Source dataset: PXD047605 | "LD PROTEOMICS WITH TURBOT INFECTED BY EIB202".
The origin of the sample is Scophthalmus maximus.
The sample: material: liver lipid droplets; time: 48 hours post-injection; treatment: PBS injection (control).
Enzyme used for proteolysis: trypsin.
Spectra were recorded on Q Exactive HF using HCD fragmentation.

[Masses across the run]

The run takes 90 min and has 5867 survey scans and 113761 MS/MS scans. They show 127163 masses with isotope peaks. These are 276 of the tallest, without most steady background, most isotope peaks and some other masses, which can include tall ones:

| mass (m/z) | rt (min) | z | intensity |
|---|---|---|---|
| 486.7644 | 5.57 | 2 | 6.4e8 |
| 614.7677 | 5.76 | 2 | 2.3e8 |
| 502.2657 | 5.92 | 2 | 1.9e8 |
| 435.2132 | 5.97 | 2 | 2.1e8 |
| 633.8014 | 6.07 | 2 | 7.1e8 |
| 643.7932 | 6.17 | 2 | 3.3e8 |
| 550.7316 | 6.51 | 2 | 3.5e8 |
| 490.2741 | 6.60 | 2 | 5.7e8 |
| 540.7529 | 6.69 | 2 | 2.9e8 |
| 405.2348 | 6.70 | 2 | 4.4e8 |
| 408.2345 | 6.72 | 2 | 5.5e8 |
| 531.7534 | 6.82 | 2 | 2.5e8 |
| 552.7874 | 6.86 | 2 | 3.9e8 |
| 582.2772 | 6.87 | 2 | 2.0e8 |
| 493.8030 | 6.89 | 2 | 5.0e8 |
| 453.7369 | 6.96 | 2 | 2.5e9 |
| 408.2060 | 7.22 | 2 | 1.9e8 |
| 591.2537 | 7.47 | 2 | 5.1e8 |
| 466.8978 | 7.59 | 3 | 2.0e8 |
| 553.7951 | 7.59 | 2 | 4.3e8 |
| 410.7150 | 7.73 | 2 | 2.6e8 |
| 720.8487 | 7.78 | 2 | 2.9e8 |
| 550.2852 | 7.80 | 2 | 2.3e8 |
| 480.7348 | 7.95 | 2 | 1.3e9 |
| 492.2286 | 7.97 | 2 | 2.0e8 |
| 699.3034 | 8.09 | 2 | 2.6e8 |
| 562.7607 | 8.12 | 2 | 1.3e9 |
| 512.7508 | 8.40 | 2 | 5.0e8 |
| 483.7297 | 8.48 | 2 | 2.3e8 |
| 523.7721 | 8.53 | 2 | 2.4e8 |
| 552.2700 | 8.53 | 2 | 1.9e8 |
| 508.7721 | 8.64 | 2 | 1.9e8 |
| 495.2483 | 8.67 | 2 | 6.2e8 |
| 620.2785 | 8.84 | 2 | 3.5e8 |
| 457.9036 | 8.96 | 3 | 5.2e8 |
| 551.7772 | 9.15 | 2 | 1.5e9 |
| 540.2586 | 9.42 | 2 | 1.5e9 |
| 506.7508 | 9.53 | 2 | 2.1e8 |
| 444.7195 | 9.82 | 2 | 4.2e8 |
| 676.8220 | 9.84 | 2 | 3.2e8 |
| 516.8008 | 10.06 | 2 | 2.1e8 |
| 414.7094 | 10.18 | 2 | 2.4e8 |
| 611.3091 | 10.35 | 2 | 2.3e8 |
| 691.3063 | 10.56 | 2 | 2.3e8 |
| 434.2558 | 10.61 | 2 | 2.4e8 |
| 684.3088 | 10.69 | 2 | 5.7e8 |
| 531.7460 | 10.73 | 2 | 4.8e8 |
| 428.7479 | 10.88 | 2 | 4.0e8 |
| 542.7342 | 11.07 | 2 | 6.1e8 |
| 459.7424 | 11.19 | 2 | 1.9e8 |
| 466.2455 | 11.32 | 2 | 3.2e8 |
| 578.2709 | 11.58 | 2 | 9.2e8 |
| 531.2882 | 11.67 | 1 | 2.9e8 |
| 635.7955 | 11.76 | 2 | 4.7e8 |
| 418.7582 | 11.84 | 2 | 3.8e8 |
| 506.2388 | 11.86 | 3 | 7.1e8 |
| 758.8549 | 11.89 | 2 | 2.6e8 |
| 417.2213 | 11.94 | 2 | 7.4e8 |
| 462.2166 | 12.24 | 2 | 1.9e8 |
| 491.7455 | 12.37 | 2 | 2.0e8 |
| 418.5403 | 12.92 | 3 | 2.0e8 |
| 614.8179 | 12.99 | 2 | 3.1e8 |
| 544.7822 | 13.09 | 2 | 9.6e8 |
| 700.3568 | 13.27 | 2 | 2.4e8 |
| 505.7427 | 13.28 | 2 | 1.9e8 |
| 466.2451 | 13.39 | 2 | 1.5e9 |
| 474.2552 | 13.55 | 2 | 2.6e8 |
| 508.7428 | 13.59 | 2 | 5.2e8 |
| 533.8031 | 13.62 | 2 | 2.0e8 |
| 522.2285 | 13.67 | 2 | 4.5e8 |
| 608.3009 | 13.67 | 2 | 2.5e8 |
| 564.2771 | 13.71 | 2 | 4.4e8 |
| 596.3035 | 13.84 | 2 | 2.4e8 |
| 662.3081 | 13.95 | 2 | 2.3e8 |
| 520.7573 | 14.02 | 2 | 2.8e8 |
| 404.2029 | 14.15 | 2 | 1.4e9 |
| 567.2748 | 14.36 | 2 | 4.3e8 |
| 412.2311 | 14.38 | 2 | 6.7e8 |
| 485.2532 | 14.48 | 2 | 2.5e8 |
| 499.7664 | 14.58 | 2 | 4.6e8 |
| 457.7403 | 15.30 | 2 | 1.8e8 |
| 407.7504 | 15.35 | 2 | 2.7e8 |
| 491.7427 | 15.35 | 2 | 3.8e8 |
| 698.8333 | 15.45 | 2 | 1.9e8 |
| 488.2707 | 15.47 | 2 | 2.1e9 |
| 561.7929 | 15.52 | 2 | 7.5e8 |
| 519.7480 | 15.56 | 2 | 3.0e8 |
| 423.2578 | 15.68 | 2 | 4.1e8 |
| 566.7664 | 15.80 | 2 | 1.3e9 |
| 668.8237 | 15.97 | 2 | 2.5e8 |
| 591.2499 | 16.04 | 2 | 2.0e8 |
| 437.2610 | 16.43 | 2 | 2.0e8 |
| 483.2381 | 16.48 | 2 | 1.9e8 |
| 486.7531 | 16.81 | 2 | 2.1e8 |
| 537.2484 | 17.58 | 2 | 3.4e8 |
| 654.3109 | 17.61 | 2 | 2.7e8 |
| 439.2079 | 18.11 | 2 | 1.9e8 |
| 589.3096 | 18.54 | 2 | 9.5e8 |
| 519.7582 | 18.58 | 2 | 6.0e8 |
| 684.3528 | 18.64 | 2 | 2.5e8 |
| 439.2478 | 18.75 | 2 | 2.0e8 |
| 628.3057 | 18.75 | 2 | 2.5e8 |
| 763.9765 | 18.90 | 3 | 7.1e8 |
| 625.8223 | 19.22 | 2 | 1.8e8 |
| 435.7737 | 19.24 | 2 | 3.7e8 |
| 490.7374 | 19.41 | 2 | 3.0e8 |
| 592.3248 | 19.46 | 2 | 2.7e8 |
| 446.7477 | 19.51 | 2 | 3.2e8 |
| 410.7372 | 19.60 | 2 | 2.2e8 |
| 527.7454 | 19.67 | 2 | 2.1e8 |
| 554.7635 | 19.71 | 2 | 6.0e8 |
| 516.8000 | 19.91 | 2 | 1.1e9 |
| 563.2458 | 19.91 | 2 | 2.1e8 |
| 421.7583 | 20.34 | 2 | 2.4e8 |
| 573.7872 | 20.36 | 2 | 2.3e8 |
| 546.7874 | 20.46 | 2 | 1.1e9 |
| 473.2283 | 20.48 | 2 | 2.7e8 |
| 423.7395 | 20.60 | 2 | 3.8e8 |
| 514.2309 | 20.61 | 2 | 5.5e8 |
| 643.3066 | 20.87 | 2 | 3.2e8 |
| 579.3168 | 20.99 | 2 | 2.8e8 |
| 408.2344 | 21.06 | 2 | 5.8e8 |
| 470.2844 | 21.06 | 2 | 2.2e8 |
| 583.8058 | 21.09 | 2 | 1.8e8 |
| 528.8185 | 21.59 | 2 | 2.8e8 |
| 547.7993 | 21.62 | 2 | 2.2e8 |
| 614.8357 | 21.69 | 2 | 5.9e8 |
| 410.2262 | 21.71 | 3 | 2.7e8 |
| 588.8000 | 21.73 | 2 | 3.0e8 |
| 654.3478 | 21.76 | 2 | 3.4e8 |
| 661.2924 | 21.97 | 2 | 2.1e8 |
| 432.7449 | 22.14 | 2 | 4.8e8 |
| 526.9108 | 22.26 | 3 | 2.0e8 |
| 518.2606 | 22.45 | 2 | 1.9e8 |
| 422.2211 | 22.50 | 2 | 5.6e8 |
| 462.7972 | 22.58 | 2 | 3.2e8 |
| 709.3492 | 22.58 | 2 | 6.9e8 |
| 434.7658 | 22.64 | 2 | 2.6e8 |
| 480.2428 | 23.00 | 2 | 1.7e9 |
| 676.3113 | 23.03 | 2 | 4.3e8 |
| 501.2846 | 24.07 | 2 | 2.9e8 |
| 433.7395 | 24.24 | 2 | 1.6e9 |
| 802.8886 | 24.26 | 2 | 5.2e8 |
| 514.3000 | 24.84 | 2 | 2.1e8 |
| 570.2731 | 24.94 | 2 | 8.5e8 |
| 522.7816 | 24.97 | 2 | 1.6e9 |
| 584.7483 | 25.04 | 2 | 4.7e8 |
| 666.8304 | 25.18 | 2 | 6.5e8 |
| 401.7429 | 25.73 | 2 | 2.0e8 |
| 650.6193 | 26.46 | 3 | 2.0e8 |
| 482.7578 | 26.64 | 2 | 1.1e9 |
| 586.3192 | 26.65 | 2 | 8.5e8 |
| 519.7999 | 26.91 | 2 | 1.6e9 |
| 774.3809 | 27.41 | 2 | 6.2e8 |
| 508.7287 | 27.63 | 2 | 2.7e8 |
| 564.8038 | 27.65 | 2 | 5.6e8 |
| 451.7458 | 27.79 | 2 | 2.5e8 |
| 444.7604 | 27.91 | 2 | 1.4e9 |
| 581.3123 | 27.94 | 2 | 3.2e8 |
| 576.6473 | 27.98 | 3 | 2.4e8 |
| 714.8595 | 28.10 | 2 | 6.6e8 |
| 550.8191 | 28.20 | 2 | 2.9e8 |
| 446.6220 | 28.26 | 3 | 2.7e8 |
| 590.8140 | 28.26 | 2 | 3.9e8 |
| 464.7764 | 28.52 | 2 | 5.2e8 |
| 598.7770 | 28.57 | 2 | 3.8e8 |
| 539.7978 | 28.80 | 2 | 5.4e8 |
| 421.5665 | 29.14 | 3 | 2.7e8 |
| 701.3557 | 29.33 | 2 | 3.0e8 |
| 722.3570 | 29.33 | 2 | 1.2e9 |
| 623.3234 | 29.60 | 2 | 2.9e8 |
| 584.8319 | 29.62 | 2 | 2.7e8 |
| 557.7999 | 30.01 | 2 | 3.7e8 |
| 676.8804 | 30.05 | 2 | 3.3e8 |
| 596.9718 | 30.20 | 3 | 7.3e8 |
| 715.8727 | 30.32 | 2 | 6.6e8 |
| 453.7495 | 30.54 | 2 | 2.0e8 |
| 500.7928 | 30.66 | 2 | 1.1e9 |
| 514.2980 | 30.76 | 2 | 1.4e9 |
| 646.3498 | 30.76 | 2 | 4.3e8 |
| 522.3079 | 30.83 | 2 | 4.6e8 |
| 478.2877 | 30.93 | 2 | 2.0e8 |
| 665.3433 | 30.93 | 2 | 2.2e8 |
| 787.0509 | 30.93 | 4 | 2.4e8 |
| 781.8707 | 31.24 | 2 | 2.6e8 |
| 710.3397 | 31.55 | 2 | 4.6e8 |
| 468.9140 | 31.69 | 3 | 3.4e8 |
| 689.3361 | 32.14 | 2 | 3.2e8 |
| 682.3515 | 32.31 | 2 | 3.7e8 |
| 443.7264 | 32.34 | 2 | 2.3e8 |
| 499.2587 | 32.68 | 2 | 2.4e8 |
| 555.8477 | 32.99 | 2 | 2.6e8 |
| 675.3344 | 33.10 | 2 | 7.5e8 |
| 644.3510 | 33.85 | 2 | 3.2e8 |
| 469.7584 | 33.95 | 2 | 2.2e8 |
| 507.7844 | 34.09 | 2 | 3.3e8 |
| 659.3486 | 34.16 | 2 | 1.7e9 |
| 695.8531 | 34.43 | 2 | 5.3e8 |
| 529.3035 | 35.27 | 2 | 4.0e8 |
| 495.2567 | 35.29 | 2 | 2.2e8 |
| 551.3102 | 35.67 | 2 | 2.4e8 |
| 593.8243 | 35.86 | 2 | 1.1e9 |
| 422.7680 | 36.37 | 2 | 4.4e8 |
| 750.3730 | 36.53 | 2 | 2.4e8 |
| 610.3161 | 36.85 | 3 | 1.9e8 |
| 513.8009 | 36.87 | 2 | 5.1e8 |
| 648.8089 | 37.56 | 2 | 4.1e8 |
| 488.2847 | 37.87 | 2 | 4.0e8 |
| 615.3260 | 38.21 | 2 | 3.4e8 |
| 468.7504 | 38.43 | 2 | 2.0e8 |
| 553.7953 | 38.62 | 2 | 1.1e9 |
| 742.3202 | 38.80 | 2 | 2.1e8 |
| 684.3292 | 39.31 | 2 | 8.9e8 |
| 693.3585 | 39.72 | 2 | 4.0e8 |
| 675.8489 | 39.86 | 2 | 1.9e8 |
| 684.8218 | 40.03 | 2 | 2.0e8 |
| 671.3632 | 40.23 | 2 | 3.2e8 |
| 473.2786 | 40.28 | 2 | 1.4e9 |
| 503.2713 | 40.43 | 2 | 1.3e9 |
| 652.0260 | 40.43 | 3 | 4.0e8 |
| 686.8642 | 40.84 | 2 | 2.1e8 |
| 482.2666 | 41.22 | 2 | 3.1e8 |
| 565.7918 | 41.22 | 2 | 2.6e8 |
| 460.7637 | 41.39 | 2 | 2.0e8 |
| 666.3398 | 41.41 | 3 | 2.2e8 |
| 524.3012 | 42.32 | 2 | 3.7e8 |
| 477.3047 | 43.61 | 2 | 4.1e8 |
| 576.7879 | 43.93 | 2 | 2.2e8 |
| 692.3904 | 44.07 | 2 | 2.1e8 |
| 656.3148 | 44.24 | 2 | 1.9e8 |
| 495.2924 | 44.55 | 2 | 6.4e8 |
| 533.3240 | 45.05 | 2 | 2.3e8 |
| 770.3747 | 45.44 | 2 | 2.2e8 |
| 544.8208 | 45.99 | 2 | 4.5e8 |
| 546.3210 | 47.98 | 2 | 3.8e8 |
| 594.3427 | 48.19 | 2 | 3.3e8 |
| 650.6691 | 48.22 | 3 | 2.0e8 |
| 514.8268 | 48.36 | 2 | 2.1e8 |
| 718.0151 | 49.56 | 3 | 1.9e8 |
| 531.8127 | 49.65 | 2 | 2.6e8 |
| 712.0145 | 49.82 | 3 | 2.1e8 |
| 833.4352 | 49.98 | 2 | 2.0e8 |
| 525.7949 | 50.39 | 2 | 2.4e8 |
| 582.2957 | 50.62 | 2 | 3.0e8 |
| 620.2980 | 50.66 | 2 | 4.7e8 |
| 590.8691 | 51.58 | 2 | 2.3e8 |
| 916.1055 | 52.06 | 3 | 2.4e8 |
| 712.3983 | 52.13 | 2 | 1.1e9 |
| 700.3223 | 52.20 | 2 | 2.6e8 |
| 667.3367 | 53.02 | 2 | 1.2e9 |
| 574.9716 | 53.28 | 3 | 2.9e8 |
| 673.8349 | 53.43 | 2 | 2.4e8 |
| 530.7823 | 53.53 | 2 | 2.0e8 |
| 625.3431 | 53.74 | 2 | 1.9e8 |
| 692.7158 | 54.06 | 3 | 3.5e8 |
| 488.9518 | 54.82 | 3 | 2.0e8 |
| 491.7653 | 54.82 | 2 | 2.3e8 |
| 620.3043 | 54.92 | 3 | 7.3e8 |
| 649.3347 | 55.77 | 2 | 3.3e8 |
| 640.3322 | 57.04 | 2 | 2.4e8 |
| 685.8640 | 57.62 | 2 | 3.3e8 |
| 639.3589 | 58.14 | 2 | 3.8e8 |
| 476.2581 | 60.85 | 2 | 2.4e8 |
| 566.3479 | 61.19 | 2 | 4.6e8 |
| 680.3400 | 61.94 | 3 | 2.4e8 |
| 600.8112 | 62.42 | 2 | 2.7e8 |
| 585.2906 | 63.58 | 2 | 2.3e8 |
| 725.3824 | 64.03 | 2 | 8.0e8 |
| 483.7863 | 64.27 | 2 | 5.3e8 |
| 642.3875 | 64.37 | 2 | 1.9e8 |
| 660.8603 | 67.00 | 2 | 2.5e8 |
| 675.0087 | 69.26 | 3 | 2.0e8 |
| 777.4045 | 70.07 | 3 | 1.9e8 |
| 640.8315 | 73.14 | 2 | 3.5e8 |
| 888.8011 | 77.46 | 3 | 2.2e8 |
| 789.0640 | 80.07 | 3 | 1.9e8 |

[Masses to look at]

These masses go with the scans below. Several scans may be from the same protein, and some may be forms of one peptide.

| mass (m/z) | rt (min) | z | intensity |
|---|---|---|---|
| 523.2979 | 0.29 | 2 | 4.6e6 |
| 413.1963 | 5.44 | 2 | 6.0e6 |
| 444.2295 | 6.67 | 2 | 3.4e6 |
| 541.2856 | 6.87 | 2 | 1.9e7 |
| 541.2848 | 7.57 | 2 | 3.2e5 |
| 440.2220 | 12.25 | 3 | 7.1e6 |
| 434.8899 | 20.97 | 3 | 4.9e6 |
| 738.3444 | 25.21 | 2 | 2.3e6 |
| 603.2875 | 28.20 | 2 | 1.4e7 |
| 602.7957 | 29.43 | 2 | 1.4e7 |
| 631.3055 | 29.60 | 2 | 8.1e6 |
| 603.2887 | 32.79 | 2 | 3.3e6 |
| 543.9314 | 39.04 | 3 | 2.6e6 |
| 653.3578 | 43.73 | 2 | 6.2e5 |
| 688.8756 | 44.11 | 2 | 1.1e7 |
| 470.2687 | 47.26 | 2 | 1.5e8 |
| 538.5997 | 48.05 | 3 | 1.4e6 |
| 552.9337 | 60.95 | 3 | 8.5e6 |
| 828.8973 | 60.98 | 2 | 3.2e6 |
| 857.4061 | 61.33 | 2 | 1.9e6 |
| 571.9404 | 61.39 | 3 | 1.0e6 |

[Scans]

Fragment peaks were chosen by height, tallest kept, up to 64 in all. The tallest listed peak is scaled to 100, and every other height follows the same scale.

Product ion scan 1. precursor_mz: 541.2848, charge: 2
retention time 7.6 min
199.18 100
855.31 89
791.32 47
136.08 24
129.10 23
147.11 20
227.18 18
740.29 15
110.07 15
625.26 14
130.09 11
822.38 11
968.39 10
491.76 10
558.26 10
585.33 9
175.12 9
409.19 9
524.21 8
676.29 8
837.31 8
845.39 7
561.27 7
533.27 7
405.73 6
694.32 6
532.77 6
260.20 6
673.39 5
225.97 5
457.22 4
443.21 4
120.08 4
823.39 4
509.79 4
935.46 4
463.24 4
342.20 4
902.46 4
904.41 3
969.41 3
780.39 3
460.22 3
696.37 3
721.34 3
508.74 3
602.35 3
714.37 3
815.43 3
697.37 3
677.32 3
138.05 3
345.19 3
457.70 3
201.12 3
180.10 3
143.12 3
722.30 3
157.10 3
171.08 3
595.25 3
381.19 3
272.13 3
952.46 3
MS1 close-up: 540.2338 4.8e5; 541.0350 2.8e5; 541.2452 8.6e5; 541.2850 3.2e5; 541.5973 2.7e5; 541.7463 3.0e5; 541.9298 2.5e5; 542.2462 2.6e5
First choice: VGDHADVQIK
Estimated confidence: very strong
Alternative assignments: none close
Source protein: H1.0 linker histone (LOC118287506, A0A2U9CLR0)
Peak annotations: 110.07 Imm-H, 129.10 a2, 130.09 y1-NH3, 147.11 y1, 157.10 b2, 260.20 y2, 381.19 a4, 405.73 y7(2+), 409.19 b4, 463.24 y8(2+), 491.76 y9(2+), 532.77 precursor-NH3(2+), 585.33 y5-NH3, 595.25 b6, 602.35 y5, 673.39 y6, 694.32 b7, 822.38 b8, 935.46 b9

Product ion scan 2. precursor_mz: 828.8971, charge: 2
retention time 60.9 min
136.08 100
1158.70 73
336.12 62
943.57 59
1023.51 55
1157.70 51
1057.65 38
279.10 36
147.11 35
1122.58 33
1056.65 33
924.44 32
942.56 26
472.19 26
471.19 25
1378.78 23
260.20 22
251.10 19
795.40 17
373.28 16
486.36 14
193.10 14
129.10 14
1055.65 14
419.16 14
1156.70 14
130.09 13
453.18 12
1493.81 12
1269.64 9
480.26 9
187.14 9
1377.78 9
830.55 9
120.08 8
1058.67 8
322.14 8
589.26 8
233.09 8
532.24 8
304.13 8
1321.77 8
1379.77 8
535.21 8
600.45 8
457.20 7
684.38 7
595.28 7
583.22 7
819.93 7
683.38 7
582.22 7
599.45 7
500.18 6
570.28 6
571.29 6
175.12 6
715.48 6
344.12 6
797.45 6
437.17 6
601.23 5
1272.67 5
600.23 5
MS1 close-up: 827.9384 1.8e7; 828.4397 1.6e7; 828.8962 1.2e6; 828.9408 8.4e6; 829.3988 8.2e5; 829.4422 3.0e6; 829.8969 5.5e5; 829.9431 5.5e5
First choice: GSENFVVESLDASFR
Estimated confidence: very strong
Alternative assignments: none close
Source protein: Translocon-associated protein subunit alpha (F2P81_019681, A0A6A4SCF8)
Peak annotations: 120.08 Imm-F, 175.12 y1, 480.26 y4, 535.21 b5, 595.28 y5, 795.40 y7, 924.44 y8, 1023.51 y9, 1122.58 y10, 1269.64 y11
Apparently also in the isolation window: YNGYTINNDILLIK, 2+, precursor 827.45. Ions: 147.11 y1, 260.20 y2, 373.28 y3, 486.36 y4, 599.45 y5, 942.56 y8, 1055.65 y9

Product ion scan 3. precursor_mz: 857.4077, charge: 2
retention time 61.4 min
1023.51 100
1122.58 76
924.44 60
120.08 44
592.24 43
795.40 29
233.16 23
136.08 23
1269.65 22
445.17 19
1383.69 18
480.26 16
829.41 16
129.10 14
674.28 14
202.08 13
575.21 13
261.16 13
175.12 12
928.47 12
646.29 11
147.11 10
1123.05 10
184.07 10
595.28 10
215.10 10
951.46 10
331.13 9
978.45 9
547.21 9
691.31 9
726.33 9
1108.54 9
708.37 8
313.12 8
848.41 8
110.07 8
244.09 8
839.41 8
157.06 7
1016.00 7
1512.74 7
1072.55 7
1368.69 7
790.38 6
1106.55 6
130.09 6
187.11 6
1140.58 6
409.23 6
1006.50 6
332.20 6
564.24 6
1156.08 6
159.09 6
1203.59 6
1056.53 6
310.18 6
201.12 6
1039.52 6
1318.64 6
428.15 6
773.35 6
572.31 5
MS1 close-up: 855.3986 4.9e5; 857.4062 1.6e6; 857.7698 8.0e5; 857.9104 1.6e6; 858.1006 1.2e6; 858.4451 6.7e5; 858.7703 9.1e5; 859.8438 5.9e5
Relative to scan 2, this peptide measures about 57.02 Da heavier. Recurring here: scan 2's y1, y4, y5, y7, y8, y9, y10 and y11. Shifted by that mass: scan 2's b5 to 592.24.
First choice: (+57.02)-GSENFVVESLDASFR
Estimated confidence: weak
Alternative assignments: none close
Source protein: Translocon-associated protein subunit alpha (F2P81_019681, A0A6A4SCF8), if the peptide is right
Peak annotations: 120.08 Imm-F, 175.12 y1, 184.07 b2-H2O, 201.12 int SL, 202.08 b2, 244.09 int EN, 313.12 b3-H2O, 331.13 b3, 409.23 y3, 428.15 b4-NH3, 445.17 b4, 480.26 y4, 564.24 a5, 575.21 b5-NH3, 592.24 b5, 595.28 y5, 674.28 b6-NH3, 691.31 b6, 708.37 y6, 773.35 b7-NH3, 790.38 b7, 795.40 y7, 848.41 precursor-H2O(2+), 924.44 y8, 1006.50 y9-NH3, 1023.51 y9, 1122.58 y10, 1269.65 y11, 1383.69 y12, 1512.74 y13

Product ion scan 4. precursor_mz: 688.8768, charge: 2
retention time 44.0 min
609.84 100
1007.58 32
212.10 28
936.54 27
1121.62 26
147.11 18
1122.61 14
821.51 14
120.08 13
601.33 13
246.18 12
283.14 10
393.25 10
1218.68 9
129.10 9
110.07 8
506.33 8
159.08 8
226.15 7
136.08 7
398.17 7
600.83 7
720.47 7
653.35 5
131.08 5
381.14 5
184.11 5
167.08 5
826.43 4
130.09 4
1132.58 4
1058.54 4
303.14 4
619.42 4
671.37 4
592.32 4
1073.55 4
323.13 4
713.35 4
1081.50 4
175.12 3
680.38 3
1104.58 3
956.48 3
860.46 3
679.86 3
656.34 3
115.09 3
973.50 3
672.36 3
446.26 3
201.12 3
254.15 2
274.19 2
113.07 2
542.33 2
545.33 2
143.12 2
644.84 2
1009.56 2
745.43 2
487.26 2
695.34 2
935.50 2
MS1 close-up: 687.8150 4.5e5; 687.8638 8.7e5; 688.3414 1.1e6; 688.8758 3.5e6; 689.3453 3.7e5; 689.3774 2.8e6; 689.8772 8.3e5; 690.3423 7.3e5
First choice: ASPNADTTILFVK
Estimated confidence: very strong
Alternative assignments: none close
Source protein: Translocon-associated protein subunit alpha (F2P81_019681, A0A6A4SCF8)
Peak annotations: 120.08 Imm-F, 129.10 y1-H2O, 130.09 y1-NH3, 131.08 a2, 147.11 y1, 159.08 b2, 184.11 int PN-CO, 212.10 int PN, 246.18 y2, 283.14 int PNA, 393.25 y3, 398.17 int PNAD, 506.33 y4, 600.83 y11-H2O(2+), 601.33 y11-NH3(2+), 609.84 y11(2+), 619.42 y5, 644.84 y12-NH3(2+), 653.35 y12(2+), 679.86 precursor-H2O(2+), 720.47 y6, 821.51 y7, 936.54 y8, 1007.58 y9, 1121.62 y10, 1218.68 y11

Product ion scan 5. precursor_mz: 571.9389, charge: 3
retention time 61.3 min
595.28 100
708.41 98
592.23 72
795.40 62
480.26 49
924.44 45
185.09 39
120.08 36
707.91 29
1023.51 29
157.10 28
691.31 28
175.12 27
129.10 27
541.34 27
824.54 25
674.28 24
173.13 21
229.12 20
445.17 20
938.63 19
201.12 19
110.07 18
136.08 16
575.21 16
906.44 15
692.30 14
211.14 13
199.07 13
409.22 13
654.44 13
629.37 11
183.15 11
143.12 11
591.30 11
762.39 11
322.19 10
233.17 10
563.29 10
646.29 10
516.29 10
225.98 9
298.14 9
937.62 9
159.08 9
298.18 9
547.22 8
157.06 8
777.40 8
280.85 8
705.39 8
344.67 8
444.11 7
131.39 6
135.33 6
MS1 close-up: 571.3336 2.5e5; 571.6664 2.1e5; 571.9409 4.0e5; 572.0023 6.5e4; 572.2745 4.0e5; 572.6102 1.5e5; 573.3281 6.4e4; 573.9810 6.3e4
Relative to scan 2, the neutral mass is about 57.02 Da heavier. The peaks in common include that scan's y1, y4, y5, y7, y8 and y9. Shifted by that mass: that scan's b5 to 592.23.
First choice: (+57.02)-GSENFVVESLDASFR
Estimated confidence: weak
Alternative assignments: GSE(+57.02)NFVVESLDASFR, very weak
Too few site-determining ions to place the modification firmly.
Source protein: Translocon-associated protein subunit alpha (F2P81_019681, A0A6A4SCF8), if the peptide is right
Peak annotations under the best match: 120.08 Imm-F, 159.08 int AS, 173.13 int SL-CO, 175.12 y1, 201.12 int SL, 229.12 int VE, 322.19 y2, 409.22 y3, 445.17 b4, 480.26 y4, 575.21 b5-NH3, 592.23 b5, 595.28 y5, 674.28 b6-NH3, 691.31 b6, 795.40 y7, 906.44 y8-H2O, 924.44 y8, 1023.51 y9

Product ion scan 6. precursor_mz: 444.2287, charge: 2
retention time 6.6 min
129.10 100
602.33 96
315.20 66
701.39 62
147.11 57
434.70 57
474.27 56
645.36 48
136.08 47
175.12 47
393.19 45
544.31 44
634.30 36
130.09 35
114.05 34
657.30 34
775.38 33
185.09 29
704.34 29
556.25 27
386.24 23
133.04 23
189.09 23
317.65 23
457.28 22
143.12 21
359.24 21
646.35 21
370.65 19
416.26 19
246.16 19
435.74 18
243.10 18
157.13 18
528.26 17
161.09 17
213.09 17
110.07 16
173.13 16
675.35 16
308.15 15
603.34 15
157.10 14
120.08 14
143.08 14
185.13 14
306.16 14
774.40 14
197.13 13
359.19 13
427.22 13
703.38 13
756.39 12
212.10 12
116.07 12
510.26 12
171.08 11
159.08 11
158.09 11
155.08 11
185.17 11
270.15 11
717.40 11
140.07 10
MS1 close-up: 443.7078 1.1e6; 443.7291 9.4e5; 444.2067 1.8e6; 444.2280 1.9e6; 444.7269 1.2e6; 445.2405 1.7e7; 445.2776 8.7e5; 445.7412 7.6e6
First choice: (+42.01)-AETSAAPAK
Estimated confidence: very strong
Alternative assignments: none close
Source protein: H1.0 linker histone (LOC118287506, A0A2U9CLR0)
Peak annotations: 114.05 b1, 129.10 y1-H2O, 130.09 y1-NH3, 147.11 y1, 243.10 b2, 315.20 y3, 386.24 y4, 457.28 y5, 544.31 y6, 645.36 y7, 756.39 y8-H2O, 774.40 y8

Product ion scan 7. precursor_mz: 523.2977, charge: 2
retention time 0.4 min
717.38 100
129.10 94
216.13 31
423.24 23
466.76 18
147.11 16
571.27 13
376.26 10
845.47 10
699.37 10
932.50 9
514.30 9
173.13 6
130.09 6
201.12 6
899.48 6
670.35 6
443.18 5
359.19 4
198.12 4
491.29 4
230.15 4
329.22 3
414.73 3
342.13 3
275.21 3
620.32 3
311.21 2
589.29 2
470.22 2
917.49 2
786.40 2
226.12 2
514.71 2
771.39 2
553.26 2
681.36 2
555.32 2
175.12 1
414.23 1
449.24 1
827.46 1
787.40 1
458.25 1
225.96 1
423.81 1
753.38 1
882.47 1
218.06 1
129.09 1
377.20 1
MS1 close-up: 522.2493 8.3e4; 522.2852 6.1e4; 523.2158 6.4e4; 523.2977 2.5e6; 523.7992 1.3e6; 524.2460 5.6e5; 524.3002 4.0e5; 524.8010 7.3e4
First choice: LSKPEDTKK
Estimated confidence: very strong
Alternative assignments: none close
Source protein: H1.0 linker histone (LOC118287506, A0A2U9CLR0)
Peak annotations: 129.10 y1-H2O, 130.09 y1-NH3, 147.11 y1, 173.13 a2, 198.12 int SK-H2O, 201.12 b2, 216.13 int SK, 230.15 int TK, 275.21 y2, 311.21 b3-H2O, 329.22 b3, 342.13 int PED, 359.19 y6(2+), 376.26 y3, 414.23 y7-H2O(2+), 414.73 y7-NH3(2+), 423.24 y7(2+), 443.18 int PEDT, 466.76 y8(2+), 470.22 int KPED, 491.29 y4, 514.30 precursor-H2O(2+), 555.32 b5, 571.27 int PEDTK, 620.32 y5, 670.35 b6, 699.37 y6-H2O, 717.38 y6, 753.38 b7-H2O, 771.39 b7, 827.46 y7-H2O, 845.47 y7, 882.47 b8-NH3, 899.48 b8, 932.50 y8

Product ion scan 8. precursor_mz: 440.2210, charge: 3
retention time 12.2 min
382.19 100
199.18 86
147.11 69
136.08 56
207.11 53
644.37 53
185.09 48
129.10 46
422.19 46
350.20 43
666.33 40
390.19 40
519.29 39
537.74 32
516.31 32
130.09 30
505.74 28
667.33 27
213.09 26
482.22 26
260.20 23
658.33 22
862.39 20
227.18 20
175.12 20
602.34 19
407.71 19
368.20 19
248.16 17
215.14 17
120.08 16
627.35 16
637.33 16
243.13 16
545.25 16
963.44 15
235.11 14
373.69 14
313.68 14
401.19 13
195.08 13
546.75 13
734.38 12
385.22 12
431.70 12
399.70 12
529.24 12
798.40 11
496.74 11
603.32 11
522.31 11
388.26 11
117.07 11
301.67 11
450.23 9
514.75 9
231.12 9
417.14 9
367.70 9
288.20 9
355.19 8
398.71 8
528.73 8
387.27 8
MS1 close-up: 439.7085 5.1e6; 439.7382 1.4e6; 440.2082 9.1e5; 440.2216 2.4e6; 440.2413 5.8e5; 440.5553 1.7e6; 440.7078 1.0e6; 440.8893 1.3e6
First choice: LLETGM(+15.99)LC(+57.02)HTK
Estimated confidence: very strong
Alternative assignments: none close
Source protein: H1.0 linker histone (LOC118287506, A0A2U9CLR0)
Peak annotations: 129.10 y1-H2O, 130.09 y1-NH3, 147.11 y1, 199.18 a2, 227.18 b2, 248.16 y2, 368.20 y3-NH3, 385.22 y3, 399.70 y7-CH4SO(2+), 431.70 y7(2+), 450.23 y8-CH4SO(2+), 482.22 y8(2+), 514.75 y9-CH4SO(2+), 537.74 y9-H2O(2+), 545.25 y4, 546.75 y9(2+), 658.33 y5, 798.40 y7-CH4SO, 862.39 y7, 963.44 y8

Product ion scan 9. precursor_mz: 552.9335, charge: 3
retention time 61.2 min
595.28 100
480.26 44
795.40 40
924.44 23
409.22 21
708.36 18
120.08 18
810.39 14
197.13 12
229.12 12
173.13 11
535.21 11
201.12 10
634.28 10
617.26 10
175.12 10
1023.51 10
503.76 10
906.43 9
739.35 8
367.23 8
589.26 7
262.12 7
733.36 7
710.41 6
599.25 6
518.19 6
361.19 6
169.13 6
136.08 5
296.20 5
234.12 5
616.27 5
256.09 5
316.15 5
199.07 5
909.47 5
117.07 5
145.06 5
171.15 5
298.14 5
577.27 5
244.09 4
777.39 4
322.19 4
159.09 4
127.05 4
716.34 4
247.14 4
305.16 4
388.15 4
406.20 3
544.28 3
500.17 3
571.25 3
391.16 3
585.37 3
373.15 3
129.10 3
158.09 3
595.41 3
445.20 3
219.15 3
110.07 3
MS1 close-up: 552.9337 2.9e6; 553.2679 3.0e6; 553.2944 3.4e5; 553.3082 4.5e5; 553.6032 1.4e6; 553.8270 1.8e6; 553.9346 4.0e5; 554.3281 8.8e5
Same neutral mass as scan 2, at another charge and at about the same time. Recurring here: scan 2's b5, y1, y4, y5, y7, y8 and y9.
First choice: GSENFVVESLDASFR
Estimated confidence: very strong
Alternative assignments: none close
Source protein: Translocon-associated protein subunit alpha (F2P81_019681, A0A6A4SCF8)
Peak annotations: 117.07 a2, 120.08 Imm-F, 127.05 b2-H2O, 145.06 b2, 158.09 y1-NH3, 173.13 int SL-CO, 175.12 y1, 201.12 int SL, 219.15 int FV-CO, 229.12 int VE, 234.12 int NF-CO, 244.09 int EN, 247.14 int FV, 256.09 b3-H2O, 262.12 int NF, 298.14 y5(2+), 305.16 y2-NH3, 316.15 int VES, 322.19 y2, 361.19 int NFV, 373.15 int ENF-H2O, 388.15 b4, 391.16 int ENF, 409.22 y3, 480.26 y4, 518.19 b5-NH3, 535.21 b5, 577.27 y5-H2O, 595.28 y5, 616.27 b6-H2O, 617.26 b6-NH3, 634.28 b6, 708.36 y6, 733.36 b7, 777.39 y7-H2O, 795.40 y7, 906.43 y8-H2O, 924.44 y8, 1023.51 y9

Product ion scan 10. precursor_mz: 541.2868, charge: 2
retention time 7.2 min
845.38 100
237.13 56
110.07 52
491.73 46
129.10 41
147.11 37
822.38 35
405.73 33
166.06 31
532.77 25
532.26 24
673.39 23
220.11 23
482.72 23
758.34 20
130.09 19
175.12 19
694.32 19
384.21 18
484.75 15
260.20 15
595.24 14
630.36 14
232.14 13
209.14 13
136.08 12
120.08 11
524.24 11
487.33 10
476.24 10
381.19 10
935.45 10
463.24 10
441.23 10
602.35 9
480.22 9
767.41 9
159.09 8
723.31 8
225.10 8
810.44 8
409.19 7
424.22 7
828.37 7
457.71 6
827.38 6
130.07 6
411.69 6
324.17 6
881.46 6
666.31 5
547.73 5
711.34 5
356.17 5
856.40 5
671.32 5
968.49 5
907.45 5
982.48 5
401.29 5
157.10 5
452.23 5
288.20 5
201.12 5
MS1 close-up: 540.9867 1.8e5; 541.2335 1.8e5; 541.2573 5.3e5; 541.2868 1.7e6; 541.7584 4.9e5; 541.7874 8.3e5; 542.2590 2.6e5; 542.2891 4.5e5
Same precursor as scan 1 and at about the same time. Shared peaks include scan 1's b8, b9, y1, y2, y5, y6, y7(2+) and y8(2+).
First choice: VGDHADVQIK
Estimated confidence: very strong
Alternative assignments: none close
Source protein: H1.0 linker histone (LOC118287506, A0A2U9CLR0)
Peak annotations: 110.07 Imm-H, 129.10 a2, 130.09 y1-NH3, 147.11 y1, 157.10 b2, 260.20 y2, 381.19 a4, 405.73 y7(2+), 409.19 b4, 411.69 b8(2+), 452.23 a5, 463.24 y8(2+), 480.22 b5, 487.33 y4, 532.77 precursor-NH3(2+), 595.24 b6, 602.35 y5, 673.39 y6, 694.32 b7, 810.44 y7, 822.38 b8, 907.45 y8-H2O, 935.45 b9, 982.48 y9
Apparently also in the isolation window: VHSSYFEGR, 2+, precursor 541.26. Ions: 175.12 y1, 232.14 y2, 237.13 b2, 324.17 b3, 671.32 y5, 758.34 y6, 845.38 y7

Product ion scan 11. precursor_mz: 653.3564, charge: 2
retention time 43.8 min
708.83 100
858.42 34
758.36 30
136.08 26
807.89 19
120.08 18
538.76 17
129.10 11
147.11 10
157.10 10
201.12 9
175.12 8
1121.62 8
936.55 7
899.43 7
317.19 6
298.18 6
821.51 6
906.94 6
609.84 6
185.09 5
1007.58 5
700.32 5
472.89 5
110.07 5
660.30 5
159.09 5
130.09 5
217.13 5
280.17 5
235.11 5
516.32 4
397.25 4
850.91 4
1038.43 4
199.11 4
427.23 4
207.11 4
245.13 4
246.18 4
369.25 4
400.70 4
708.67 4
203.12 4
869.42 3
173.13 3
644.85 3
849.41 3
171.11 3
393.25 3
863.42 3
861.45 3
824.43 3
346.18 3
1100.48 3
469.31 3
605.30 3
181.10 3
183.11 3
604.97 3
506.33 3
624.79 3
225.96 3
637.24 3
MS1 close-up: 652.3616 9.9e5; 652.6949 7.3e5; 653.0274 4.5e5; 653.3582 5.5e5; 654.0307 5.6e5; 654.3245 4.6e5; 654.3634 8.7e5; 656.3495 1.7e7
Compared with scan 4, this peptide measures about 71.04 Da lighter. Shared peaks include scan 4's y2, y3, y4, y7, y8, y9, y10 and y11(2+).
First choice: SPNADTTILFVK
Estimated confidence: very strong
Alternative assignments: none close
Source protein: Translocon-associated protein subunit alpha (F2P81_019681, A0A6A4SCF8)
Peak annotations: 120.08 Imm-F, 129.10 y1-H2O, 130.09 y1-NH3, 147.11 y1, 157.10 a2, 185.09 b2, 246.18 y2, 393.25 y3, 506.33 y4, 609.84 y11(2+), 644.85 precursor-NH3(2+), 821.51 y7, 936.55 y8, 1007.58 y9, 1121.62 y10

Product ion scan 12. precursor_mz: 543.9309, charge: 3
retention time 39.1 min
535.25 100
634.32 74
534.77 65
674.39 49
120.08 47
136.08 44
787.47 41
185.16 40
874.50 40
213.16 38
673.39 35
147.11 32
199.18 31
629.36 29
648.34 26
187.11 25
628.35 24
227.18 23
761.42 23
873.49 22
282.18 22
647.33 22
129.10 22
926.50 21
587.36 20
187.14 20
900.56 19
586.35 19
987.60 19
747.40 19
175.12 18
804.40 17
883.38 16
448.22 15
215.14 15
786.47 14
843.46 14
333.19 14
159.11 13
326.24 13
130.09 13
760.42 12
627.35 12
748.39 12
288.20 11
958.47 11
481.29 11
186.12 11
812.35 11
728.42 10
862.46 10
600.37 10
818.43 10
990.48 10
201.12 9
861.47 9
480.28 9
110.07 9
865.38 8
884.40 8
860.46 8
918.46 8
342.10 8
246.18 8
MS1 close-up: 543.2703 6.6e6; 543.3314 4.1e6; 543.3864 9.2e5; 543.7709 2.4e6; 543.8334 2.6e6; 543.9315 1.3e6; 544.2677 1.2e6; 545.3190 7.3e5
First choice: YSEM(+15.99)ITAAIVSDASR
Estimated confidence: very strong
Alternative assignments: none close
Source protein: H1.0 linker histone (LOC118287506, A0A2U9CLR0)
Peak annotations: 136.08 Imm-Y, 175.12 y1, 333.19 y3, 448.22 y4, 535.25 y5, 634.32 y6, 747.40 y7, 812.35 b7, 818.43 y8, 865.38 b8-H2O, 883.38 b8

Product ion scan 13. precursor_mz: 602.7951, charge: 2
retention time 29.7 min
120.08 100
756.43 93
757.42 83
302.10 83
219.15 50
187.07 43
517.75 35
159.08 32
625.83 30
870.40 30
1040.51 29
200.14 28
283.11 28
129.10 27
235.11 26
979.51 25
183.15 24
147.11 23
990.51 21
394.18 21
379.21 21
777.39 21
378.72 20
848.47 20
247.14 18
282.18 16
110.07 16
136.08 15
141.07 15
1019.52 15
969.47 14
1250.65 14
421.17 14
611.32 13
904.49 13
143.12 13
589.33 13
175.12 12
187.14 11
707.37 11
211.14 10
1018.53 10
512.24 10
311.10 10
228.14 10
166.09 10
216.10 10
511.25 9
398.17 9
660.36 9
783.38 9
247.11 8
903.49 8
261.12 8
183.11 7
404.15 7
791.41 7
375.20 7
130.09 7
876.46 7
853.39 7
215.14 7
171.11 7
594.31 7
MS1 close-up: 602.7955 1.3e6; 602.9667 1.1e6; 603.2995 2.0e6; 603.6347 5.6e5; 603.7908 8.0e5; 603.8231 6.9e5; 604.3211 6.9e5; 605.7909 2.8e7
First choice: GEDFPANDIVK
Estimated confidence: strong
Alternative assignments: none close
Source protein: Translocon-associated protein subunit alpha (F2P81_019681, A0A6A4SCF8)
Peak annotations: 120.08 Imm-F, 129.10 y1-H2O, 130.09 y1-NH3, 147.11 y1, 159.08 a2, 187.07 b2, 302.10 b3, 378.72 y7(2+), 398.17 int PAND, 511.25 int PANDI, 756.43 y7, 903.49 y8

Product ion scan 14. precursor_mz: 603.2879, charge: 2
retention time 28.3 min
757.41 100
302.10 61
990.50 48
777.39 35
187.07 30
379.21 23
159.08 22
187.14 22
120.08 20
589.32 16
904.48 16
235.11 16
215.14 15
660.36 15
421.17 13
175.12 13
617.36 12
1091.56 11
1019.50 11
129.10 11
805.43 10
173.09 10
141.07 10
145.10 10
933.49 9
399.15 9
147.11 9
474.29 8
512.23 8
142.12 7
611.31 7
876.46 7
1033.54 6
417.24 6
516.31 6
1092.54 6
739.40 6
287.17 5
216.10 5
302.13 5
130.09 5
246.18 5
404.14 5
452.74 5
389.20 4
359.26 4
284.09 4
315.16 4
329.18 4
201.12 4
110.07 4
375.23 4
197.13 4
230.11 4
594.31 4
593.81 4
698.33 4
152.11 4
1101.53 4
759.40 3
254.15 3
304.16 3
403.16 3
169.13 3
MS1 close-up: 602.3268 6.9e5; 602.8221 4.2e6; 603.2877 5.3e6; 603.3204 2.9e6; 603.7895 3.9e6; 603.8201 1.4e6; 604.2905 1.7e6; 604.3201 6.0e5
Relative to scan 13, this peptide measures about 0.99 Da heavier. Shared peaks include that scan's b2, b3 and y1. Shifted by that mass, divided by the ion's charge: scan 13's y7 to 757.41, y7(2+) to 379.21, y8 to 904.48.
First choice: GEDFPAN(+0.98)DIVK
Estimated confidence: very strong
Alternative assignments: none close
Source protein: Translocon-associated protein subunit alpha (F2P81_019681, A0A6A4SCF8)
Peak annotations: 120.08 Imm-F, 129.10 y1-H2O, 130.09 y1-NH3, 147.11 y1, 159.08 a2, 187.07 b2, 246.18 y2, 284.09 b3-H2O, 302.10 b3, 359.26 y3, 379.21 y7(2+), 399.15 int PAN(+0.98)D, 452.74 y8(2+), 474.29 y4, 512.23 int PAN(+0.98)DI, 589.32 y5, 611.31 int PAN(+0.98)DIV, 660.36 y6, 739.40 y7-H2O, 757.41 y7, 904.48 y8, 1019.50 y9

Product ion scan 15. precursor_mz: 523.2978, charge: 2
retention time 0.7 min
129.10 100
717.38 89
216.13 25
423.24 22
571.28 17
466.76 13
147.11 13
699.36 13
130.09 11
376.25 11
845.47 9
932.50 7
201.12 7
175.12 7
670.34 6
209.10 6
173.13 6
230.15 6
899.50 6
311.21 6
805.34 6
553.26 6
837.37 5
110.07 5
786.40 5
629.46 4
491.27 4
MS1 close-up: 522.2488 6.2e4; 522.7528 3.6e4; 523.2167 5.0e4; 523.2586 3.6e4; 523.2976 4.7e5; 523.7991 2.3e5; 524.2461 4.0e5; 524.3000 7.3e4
The same precursor as scan 7 and at about the same time. Recurring here: scan 7's y1, y3, y4, y6, y7, y7(2+), y8 and y8(2+).
First choice: LSKPEDTKK
Estimated confidence: very strong
Alternative assignments: none close
Source protein: H1.0 linker histone (LOC118287506, A0A2U9CLR0)
Peak annotations: 129.10 y1-H2O, 130.09 y1-NH3, 147.11 y1, 173.13 a2, 201.12 b2, 216.13 int SK, 230.15 int TK, 311.21 b3-H2O, 376.25 y3, 423.24 y7(2+), 466.76 y8(2+), 491.27 y4, 571.28 int PEDTK, 670.34 b6, 699.36 y6-H2O, 717.38 y6, 845.47 y7, 932.50 y8

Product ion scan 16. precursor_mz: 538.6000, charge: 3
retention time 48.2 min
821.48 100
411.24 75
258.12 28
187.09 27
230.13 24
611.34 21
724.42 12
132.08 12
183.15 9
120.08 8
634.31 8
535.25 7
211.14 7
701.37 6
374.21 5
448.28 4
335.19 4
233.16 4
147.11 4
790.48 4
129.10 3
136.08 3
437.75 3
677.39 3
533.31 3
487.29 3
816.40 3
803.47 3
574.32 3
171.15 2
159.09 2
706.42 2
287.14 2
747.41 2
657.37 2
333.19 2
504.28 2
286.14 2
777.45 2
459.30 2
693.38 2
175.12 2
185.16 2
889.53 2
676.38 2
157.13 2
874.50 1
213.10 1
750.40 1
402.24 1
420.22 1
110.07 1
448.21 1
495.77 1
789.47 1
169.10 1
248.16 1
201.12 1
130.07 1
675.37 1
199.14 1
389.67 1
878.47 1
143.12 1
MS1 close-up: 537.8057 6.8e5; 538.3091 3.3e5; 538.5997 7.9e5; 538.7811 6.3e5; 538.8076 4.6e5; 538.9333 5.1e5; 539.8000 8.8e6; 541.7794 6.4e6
Compared with scan 12, this peptide measures about 15.99 Da lighter. The peaks in common include scan 12's y1, y3, y4, y5, y6 and y7.
First choice: YSEMITAAIVSDASR
Estimated confidence: strong
Alternative assignments: none close
Source protein: H1.0 linker histone (LOC118287506, A0A2U9CLR0)
Peak annotations: 136.08 Imm-Y, 175.12 y1, 333.19 y3, 374.21 y7(2+), 448.21 y4, 495.77 y10(2+), 535.25 y5, 634.31 y6, 747.41 y7

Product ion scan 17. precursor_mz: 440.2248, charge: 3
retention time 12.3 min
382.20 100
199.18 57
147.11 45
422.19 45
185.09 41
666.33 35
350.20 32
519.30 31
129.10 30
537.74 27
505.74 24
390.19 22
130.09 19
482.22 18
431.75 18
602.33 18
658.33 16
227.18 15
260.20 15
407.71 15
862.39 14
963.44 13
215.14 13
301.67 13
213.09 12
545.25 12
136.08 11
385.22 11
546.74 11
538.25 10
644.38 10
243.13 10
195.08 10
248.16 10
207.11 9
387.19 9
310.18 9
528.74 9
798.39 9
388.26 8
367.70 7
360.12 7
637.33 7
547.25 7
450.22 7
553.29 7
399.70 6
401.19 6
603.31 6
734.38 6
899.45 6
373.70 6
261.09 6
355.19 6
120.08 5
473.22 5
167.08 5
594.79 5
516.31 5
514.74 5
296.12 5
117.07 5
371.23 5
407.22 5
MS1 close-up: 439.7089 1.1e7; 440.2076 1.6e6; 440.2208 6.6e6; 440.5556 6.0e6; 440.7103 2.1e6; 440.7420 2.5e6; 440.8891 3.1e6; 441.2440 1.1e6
The same precursor as scan 8 and at about the same time. Shared peaks include that scan's y2, y3, y4, y5, y7, y8, y8(2+) and y9(2+).
First choice: LLETGM(+15.99)LC(+57.02)HTK
Estimated confidence: strong
Alternative assignments: none close
Source protein: H1.0 linker histone (LOC118287506, A0A2U9CLR0)
Peak annotations: 129.10 y1-H2O, 130.09 y1-NH3, 147.11 y1, 199.18 a2, 227.18 b2, 248.16 y2, 385.22 y3, 450.22 y8-CH4SO(2+), 473.22 y8-H2O(2+), 482.22 y8(2+), 514.74 y9-CH4SO(2+), 537.74 y9-H2O(2+), 545.25 y4, 546.74 y9(2+), 658.33 y5, 798.39 y7-CH4SO, 862.39 y7, 899.45 y8-CH4SO, 963.44 y8
Apparently also in the isolation window: DPM(+15.99)MQLK, 2+, precursor 439.71. Ions: 213.09 b2, 260.20 y2, 360.12 b3, 388.26 y3, 519.30 y4, 666.33 y5

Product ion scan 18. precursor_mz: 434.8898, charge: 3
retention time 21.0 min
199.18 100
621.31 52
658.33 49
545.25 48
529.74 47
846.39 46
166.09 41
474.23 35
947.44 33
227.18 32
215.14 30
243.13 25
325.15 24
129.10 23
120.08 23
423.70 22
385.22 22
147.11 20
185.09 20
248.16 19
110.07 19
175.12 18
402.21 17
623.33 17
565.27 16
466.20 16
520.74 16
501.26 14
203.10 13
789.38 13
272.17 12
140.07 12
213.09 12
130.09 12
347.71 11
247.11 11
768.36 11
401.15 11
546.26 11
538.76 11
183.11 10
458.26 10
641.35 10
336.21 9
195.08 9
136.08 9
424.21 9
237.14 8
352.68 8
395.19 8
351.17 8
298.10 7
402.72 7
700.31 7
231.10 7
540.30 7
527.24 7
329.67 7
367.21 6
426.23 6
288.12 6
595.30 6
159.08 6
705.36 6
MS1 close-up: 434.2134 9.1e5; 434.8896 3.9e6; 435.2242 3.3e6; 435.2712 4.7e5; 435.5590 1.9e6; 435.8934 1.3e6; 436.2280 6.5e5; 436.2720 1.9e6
Relative to scan 8, this peptide measures about 15.99 Da lighter. The peaks in common include that scan's b2, y1, y2, y3, y4 and y5. Moved by the same mass, divided by the ion's charge: scan 8's y7 to 846.39, y7(2+) to 423.70, y8 to 947.44, y8(2+) to 474.23, y9(2+) to 538.76.
First choice: LLETGMLC(+57.02)HTK
Estimated confidence: very strong
Alternative assignments: none close
Source protein: H1.0 linker histone (LOC118287506, A0A2U9CLR0)
Peak annotations: 110.07 Imm-H, 129.10 y1-H2O, 130.09 y1-NH3, 147.11 y1, 159.08 int TG, 199.18 a2, 203.10 int ET-CO, 213.09 int ET-H2O, 215.14 int LE-CO, 227.18 b2, 231.10 int ET, 243.13 int LE, 248.16 y2, 288.12 int ETG, 329.67 y5(2+), 367.21 y3-H2O, 385.22 y3, 395.19 y6(2+), 423.70 y7(2+), 474.23 y8(2+), 527.24 y4-H2O, 529.74 y9-H2O(2+), 538.76 y9(2+), 545.25 y4, 595.30 y10(2+), 658.33 y5, 789.38 y6, 846.39 y7, 947.44 y8

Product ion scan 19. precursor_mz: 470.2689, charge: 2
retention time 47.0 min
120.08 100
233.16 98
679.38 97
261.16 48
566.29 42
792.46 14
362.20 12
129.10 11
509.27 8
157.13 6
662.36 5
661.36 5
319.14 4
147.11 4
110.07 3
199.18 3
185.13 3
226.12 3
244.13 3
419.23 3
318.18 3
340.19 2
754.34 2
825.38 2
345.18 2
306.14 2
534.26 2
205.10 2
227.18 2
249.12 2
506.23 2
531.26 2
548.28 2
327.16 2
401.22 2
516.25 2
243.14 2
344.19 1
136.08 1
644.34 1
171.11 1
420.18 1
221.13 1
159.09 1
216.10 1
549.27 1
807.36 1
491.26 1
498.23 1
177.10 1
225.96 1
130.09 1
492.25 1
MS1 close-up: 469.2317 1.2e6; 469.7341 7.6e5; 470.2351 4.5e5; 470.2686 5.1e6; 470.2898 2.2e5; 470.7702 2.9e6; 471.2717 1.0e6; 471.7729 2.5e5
First choice: FLLGFTNK
Estimated confidence: very strong
Alternative assignments: none close
Source protein: Translocon-associated protein subunit alpha (F2P81_019681, A0A6A4SCF8)
Peak annotations: 120.08 Imm-F, 129.10 y1-H2O, 130.09 y1-NH3, 147.11 y1, 171.11 int LG, 177.10 int GF-CO, 199.18 int LL-CO, 205.10 int GF, 216.10 int TN, 221.13 int FT-CO, 227.18 int LL, 233.16 a2, 243.14 y2-H2O, 244.13 y2-NH3, 249.12 int FT, 261.16 b2, 306.14 int GFT, 318.18 int LGF, 340.19 y6(2+), 344.19 y3-H2O, 345.18 y3-NH3, 362.20 y3, 419.23 int LGFT, 491.26 y4-H2O, 509.27 y4, 548.28 y5-H2O, 566.29 y5, 661.36 b6-H2O, 662.36 y6-NH3, 679.38 b6, 792.46 y7

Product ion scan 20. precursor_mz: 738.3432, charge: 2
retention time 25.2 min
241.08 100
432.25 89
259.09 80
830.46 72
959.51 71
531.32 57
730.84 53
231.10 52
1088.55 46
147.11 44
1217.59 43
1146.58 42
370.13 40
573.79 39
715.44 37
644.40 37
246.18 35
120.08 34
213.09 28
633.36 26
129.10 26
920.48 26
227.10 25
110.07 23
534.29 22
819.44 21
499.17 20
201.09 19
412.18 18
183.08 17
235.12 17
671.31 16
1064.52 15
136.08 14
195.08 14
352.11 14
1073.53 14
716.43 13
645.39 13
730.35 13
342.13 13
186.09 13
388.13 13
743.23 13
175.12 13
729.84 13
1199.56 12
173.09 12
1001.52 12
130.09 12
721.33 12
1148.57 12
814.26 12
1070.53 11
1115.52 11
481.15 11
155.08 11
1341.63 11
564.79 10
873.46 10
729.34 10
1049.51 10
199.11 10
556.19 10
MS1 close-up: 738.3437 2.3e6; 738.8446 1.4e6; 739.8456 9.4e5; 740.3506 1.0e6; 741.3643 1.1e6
First choice: EEEEEDALVGEVK
Estimated confidence: very strong
Alternative assignments: none close
Source protein: Translocon-associated protein subunit alpha (F2P81_019681, A0A6A4SCF8)
Peak annotations: 129.10 y1-H2O, 130.09 y1-NH3, 147.11 y1, 231.10 a2, 241.08 b2-H2O, 246.18 y2, 259.09 b2, 370.13 b3-H2O, 388.13 b3, 432.25 y4, 499.17 b4-H2O, 531.32 y5, 644.40 y6, 715.44 y7, 729.34 precursor-H2O(2+), 729.84 precursor-H2O(2+) M+1, 730.35 precursor-H2O(2+) M+2, 743.23 b6-H2O, 814.26 b7-H2O, 830.46 y8, 959.51 y9, 1070.53 y10-H2O, 1088.55 y10, 1217.59 y11

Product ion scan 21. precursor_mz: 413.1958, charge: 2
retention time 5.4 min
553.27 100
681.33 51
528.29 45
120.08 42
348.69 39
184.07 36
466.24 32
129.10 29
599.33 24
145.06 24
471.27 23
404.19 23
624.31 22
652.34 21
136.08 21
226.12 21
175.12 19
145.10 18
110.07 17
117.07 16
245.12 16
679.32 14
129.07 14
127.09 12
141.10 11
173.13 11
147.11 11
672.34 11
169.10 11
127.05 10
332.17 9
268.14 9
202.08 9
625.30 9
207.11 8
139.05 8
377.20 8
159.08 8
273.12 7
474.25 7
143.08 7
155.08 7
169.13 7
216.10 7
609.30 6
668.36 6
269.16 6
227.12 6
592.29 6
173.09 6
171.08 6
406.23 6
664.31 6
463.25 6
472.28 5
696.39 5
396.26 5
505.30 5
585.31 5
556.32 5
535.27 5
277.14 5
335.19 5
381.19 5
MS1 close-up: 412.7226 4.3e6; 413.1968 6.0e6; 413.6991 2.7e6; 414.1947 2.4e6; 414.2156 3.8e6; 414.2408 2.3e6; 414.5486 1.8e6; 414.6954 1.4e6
First choice: GSGASGSFR
Estimated confidence: moderate
Alternative assignments: none close
Source protein: H1.0 linker histone (LOC118287506, A0A2U9CLR0), if the peptide is right
Peak annotations: 117.07 a2, 120.08 Imm-F, 127.05 b2-H2O, 129.07 int GA, 145.06 b2, 159.08 int AS, 175.12 y1, 184.07 b3-H2O, 202.08 b3, 216.10 int SGA, 245.12 a4, 268.14 y5-H2O(2+), 273.12 b4, 277.14 y5(2+), 332.17 y7-H2O(2+), 466.24 y4, 535.27 y5-H2O, 553.27 y5, 624.31 y6, 681.33 y7

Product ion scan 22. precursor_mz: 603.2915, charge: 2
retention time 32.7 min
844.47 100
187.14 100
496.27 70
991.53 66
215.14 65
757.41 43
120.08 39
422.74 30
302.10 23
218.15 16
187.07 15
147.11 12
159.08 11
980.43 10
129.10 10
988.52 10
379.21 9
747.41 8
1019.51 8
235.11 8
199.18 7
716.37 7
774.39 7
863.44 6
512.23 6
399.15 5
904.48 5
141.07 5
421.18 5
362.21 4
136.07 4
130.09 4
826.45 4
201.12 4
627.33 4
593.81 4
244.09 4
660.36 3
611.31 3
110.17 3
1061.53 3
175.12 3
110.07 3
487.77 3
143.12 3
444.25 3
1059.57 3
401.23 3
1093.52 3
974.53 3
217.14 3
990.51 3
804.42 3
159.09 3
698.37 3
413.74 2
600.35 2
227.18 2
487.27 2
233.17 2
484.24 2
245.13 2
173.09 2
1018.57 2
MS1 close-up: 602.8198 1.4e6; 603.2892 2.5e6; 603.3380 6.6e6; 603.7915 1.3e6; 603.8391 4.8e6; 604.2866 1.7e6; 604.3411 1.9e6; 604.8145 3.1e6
Same precursor as scan 14, but 4 min later. Recurring here: scan 14's b2, b3, y1, y6, y7, y7(2+), y8 and y9.
First choice: GEDFPAN(+0.98)DIVK
Estimated confidence: strong
Alternative assignments: none close
Source protein: Translocon-associated protein subunit alpha (F2P81_019681, A0A6A4SCF8)
Peak annotations: 120.08 Imm-F, 129.10 y1-H2O, 130.09 y1-NH3, 147.11 y1, 159.08 a2, 187.07 b2, 302.10 b3, 379.21 y7(2+), 399.15 int PAN(+0.98)D, 512.23 int PAN(+0.98)DI, 660.36 y6, 757.41 y7, 904.48 y8, 1019.51 y9

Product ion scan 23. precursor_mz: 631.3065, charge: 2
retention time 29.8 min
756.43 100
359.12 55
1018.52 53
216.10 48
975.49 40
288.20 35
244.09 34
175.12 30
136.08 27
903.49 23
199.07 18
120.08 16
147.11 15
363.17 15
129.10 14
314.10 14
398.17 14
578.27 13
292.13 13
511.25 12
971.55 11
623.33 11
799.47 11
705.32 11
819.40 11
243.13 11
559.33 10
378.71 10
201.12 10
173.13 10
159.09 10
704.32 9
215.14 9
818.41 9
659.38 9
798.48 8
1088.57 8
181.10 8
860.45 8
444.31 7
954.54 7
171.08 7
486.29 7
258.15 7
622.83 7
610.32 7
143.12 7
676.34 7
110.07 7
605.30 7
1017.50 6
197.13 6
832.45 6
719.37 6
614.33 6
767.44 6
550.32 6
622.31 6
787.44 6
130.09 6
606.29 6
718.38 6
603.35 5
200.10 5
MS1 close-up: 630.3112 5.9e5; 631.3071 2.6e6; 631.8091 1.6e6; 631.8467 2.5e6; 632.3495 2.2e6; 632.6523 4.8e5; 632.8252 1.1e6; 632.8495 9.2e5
Compared with scan 13, this peptide measures about 57.02 Da heavier. The peaks in common include that scan's y1, y7, y7(2+) and y8. Shifted by that mass: that scan's b2 to 244.09, b3 to 359.12.
First choice: (+57.02)-GEDFPANDIVK
Estimated confidence: weak
Alternative assignments: GE(+57.02)DFPANDIVK, very weak
Too few site-determining ions to place the modification firmly.
Source protein: Translocon-associated protein subunit alpha (F2P81_019681, A0A6A4SCF8), if the peptide is right
Peak annotations under the best match: 120.08 Imm-F, 129.10 y1-H2O, 130.09 y1-NH3, 147.11 y1, 216.10 a2, 244.09 b2, 359.12 b3, 378.71 y7(2+), 398.17 int PAND, 511.25 int PANDI, 610.32 int PANDIV, 659.38 y6, 756.43 y7, 903.49 y8, 1018.52 y9

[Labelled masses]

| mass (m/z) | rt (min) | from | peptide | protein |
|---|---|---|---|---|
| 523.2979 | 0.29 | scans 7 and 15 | LSKPEDTKK | H1.0 linker histone (A0A2U9CLR0) |
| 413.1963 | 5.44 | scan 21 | GSGASGSFR (uncertain) | H1.0 linker histone (A0A2U9CLR0), if the peptide is right |
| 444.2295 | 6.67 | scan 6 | (+42.01)-AETSAAPAK | H1.0 linker histone (A0A2U9CLR0) |
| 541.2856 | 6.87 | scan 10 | VGDHADVQIK | H1.0 linker histone (A0A2U9CLR0) |
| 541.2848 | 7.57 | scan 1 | VGDHADVQIK | H1.0 linker histone (A0A2U9CLR0) |
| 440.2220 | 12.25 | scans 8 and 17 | LLETGM(+15.99)LC(+57.02)HTK | H1.0 linker histone (A0A2U9CLR0) |
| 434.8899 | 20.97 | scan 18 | LLETGMLC(+57.02)HTK | H1.0 linker histone (A0A2U9CLR0) |
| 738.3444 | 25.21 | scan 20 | EEEEEDALVGEVK | Translocon-associated protein subunit alpha (A0A6A4SCF8) |
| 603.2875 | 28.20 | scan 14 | GEDFPAN(+0.98)DIVK | Translocon-associated protein subunit alpha (A0A6A4SCF8) |
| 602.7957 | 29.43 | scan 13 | GEDFPANDIVK | Translocon-associated protein subunit alpha (A0A6A4SCF8) |
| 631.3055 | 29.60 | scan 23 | (+57.02)-GEDFPANDIVK (uncertain) | Translocon-associated protein subunit alpha (A0A6A4SCF8), if the peptide is right |
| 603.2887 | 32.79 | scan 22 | GEDFPAN(+0.98)DIVK | Translocon-associated protein subunit alpha (A0A6A4SCF8) |
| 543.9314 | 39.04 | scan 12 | YSEM(+15.99)ITAAIVSDASR | H1.0 linker histone (A0A2U9CLR0) |
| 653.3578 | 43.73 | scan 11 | SPNADTTILFVK | Translocon-associated protein subunit alpha (A0A6A4SCF8) |
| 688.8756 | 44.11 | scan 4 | ASPNADTTILFVK | Translocon-associated protein subunit alpha (A0A6A4SCF8) |
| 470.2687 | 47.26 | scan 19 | FLLGFTNK | Translocon-associated protein subunit alpha (A0A6A4SCF8) |
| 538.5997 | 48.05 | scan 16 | YSEMITAAIVSDASR | H1.0 linker histone (A0A2U9CLR0) |
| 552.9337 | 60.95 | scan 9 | GSENFVVESLDASFR | Translocon-associated protein subunit alpha (A0A6A4SCF8) |
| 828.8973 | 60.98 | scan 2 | GSENFVVESLDASFR | Translocon-associated protein subunit alpha (A0A6A4SCF8) |
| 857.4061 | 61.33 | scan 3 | (+57.02)-GSENFVVESLDASFR (uncertain) | Translocon-associated protein subunit alpha (A0A6A4SCF8), if the peptide is right |
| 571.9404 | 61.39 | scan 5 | (+57.02)-GSENFVVESLDASFR (uncertain) | Translocon-associated protein subunit alpha (A0A6A4SCF8), if the peptide is right |

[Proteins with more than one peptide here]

- Scans 1, 6, 7, 8, 10, 12, 15, 16, 17 and 18: 5 peptides of H1.0 linker histone (LOC118287506, A0A2U9CLR0). These scans cover residues 2-10, 26-40, 58-67, 73-83 and 93-101 of its 196 residues. Scan 21 may belong here too.
- Scans 2, 4, 9, 11, 13, 14, 19, 20 and 22: 6 peptides of Translocon-associated protein subunit alpha (F2P81_019681, A0A6A4SCF8). These scans cover residues 71-130 of its 291 residues. Scans 3, 5 and 23 may belong here too.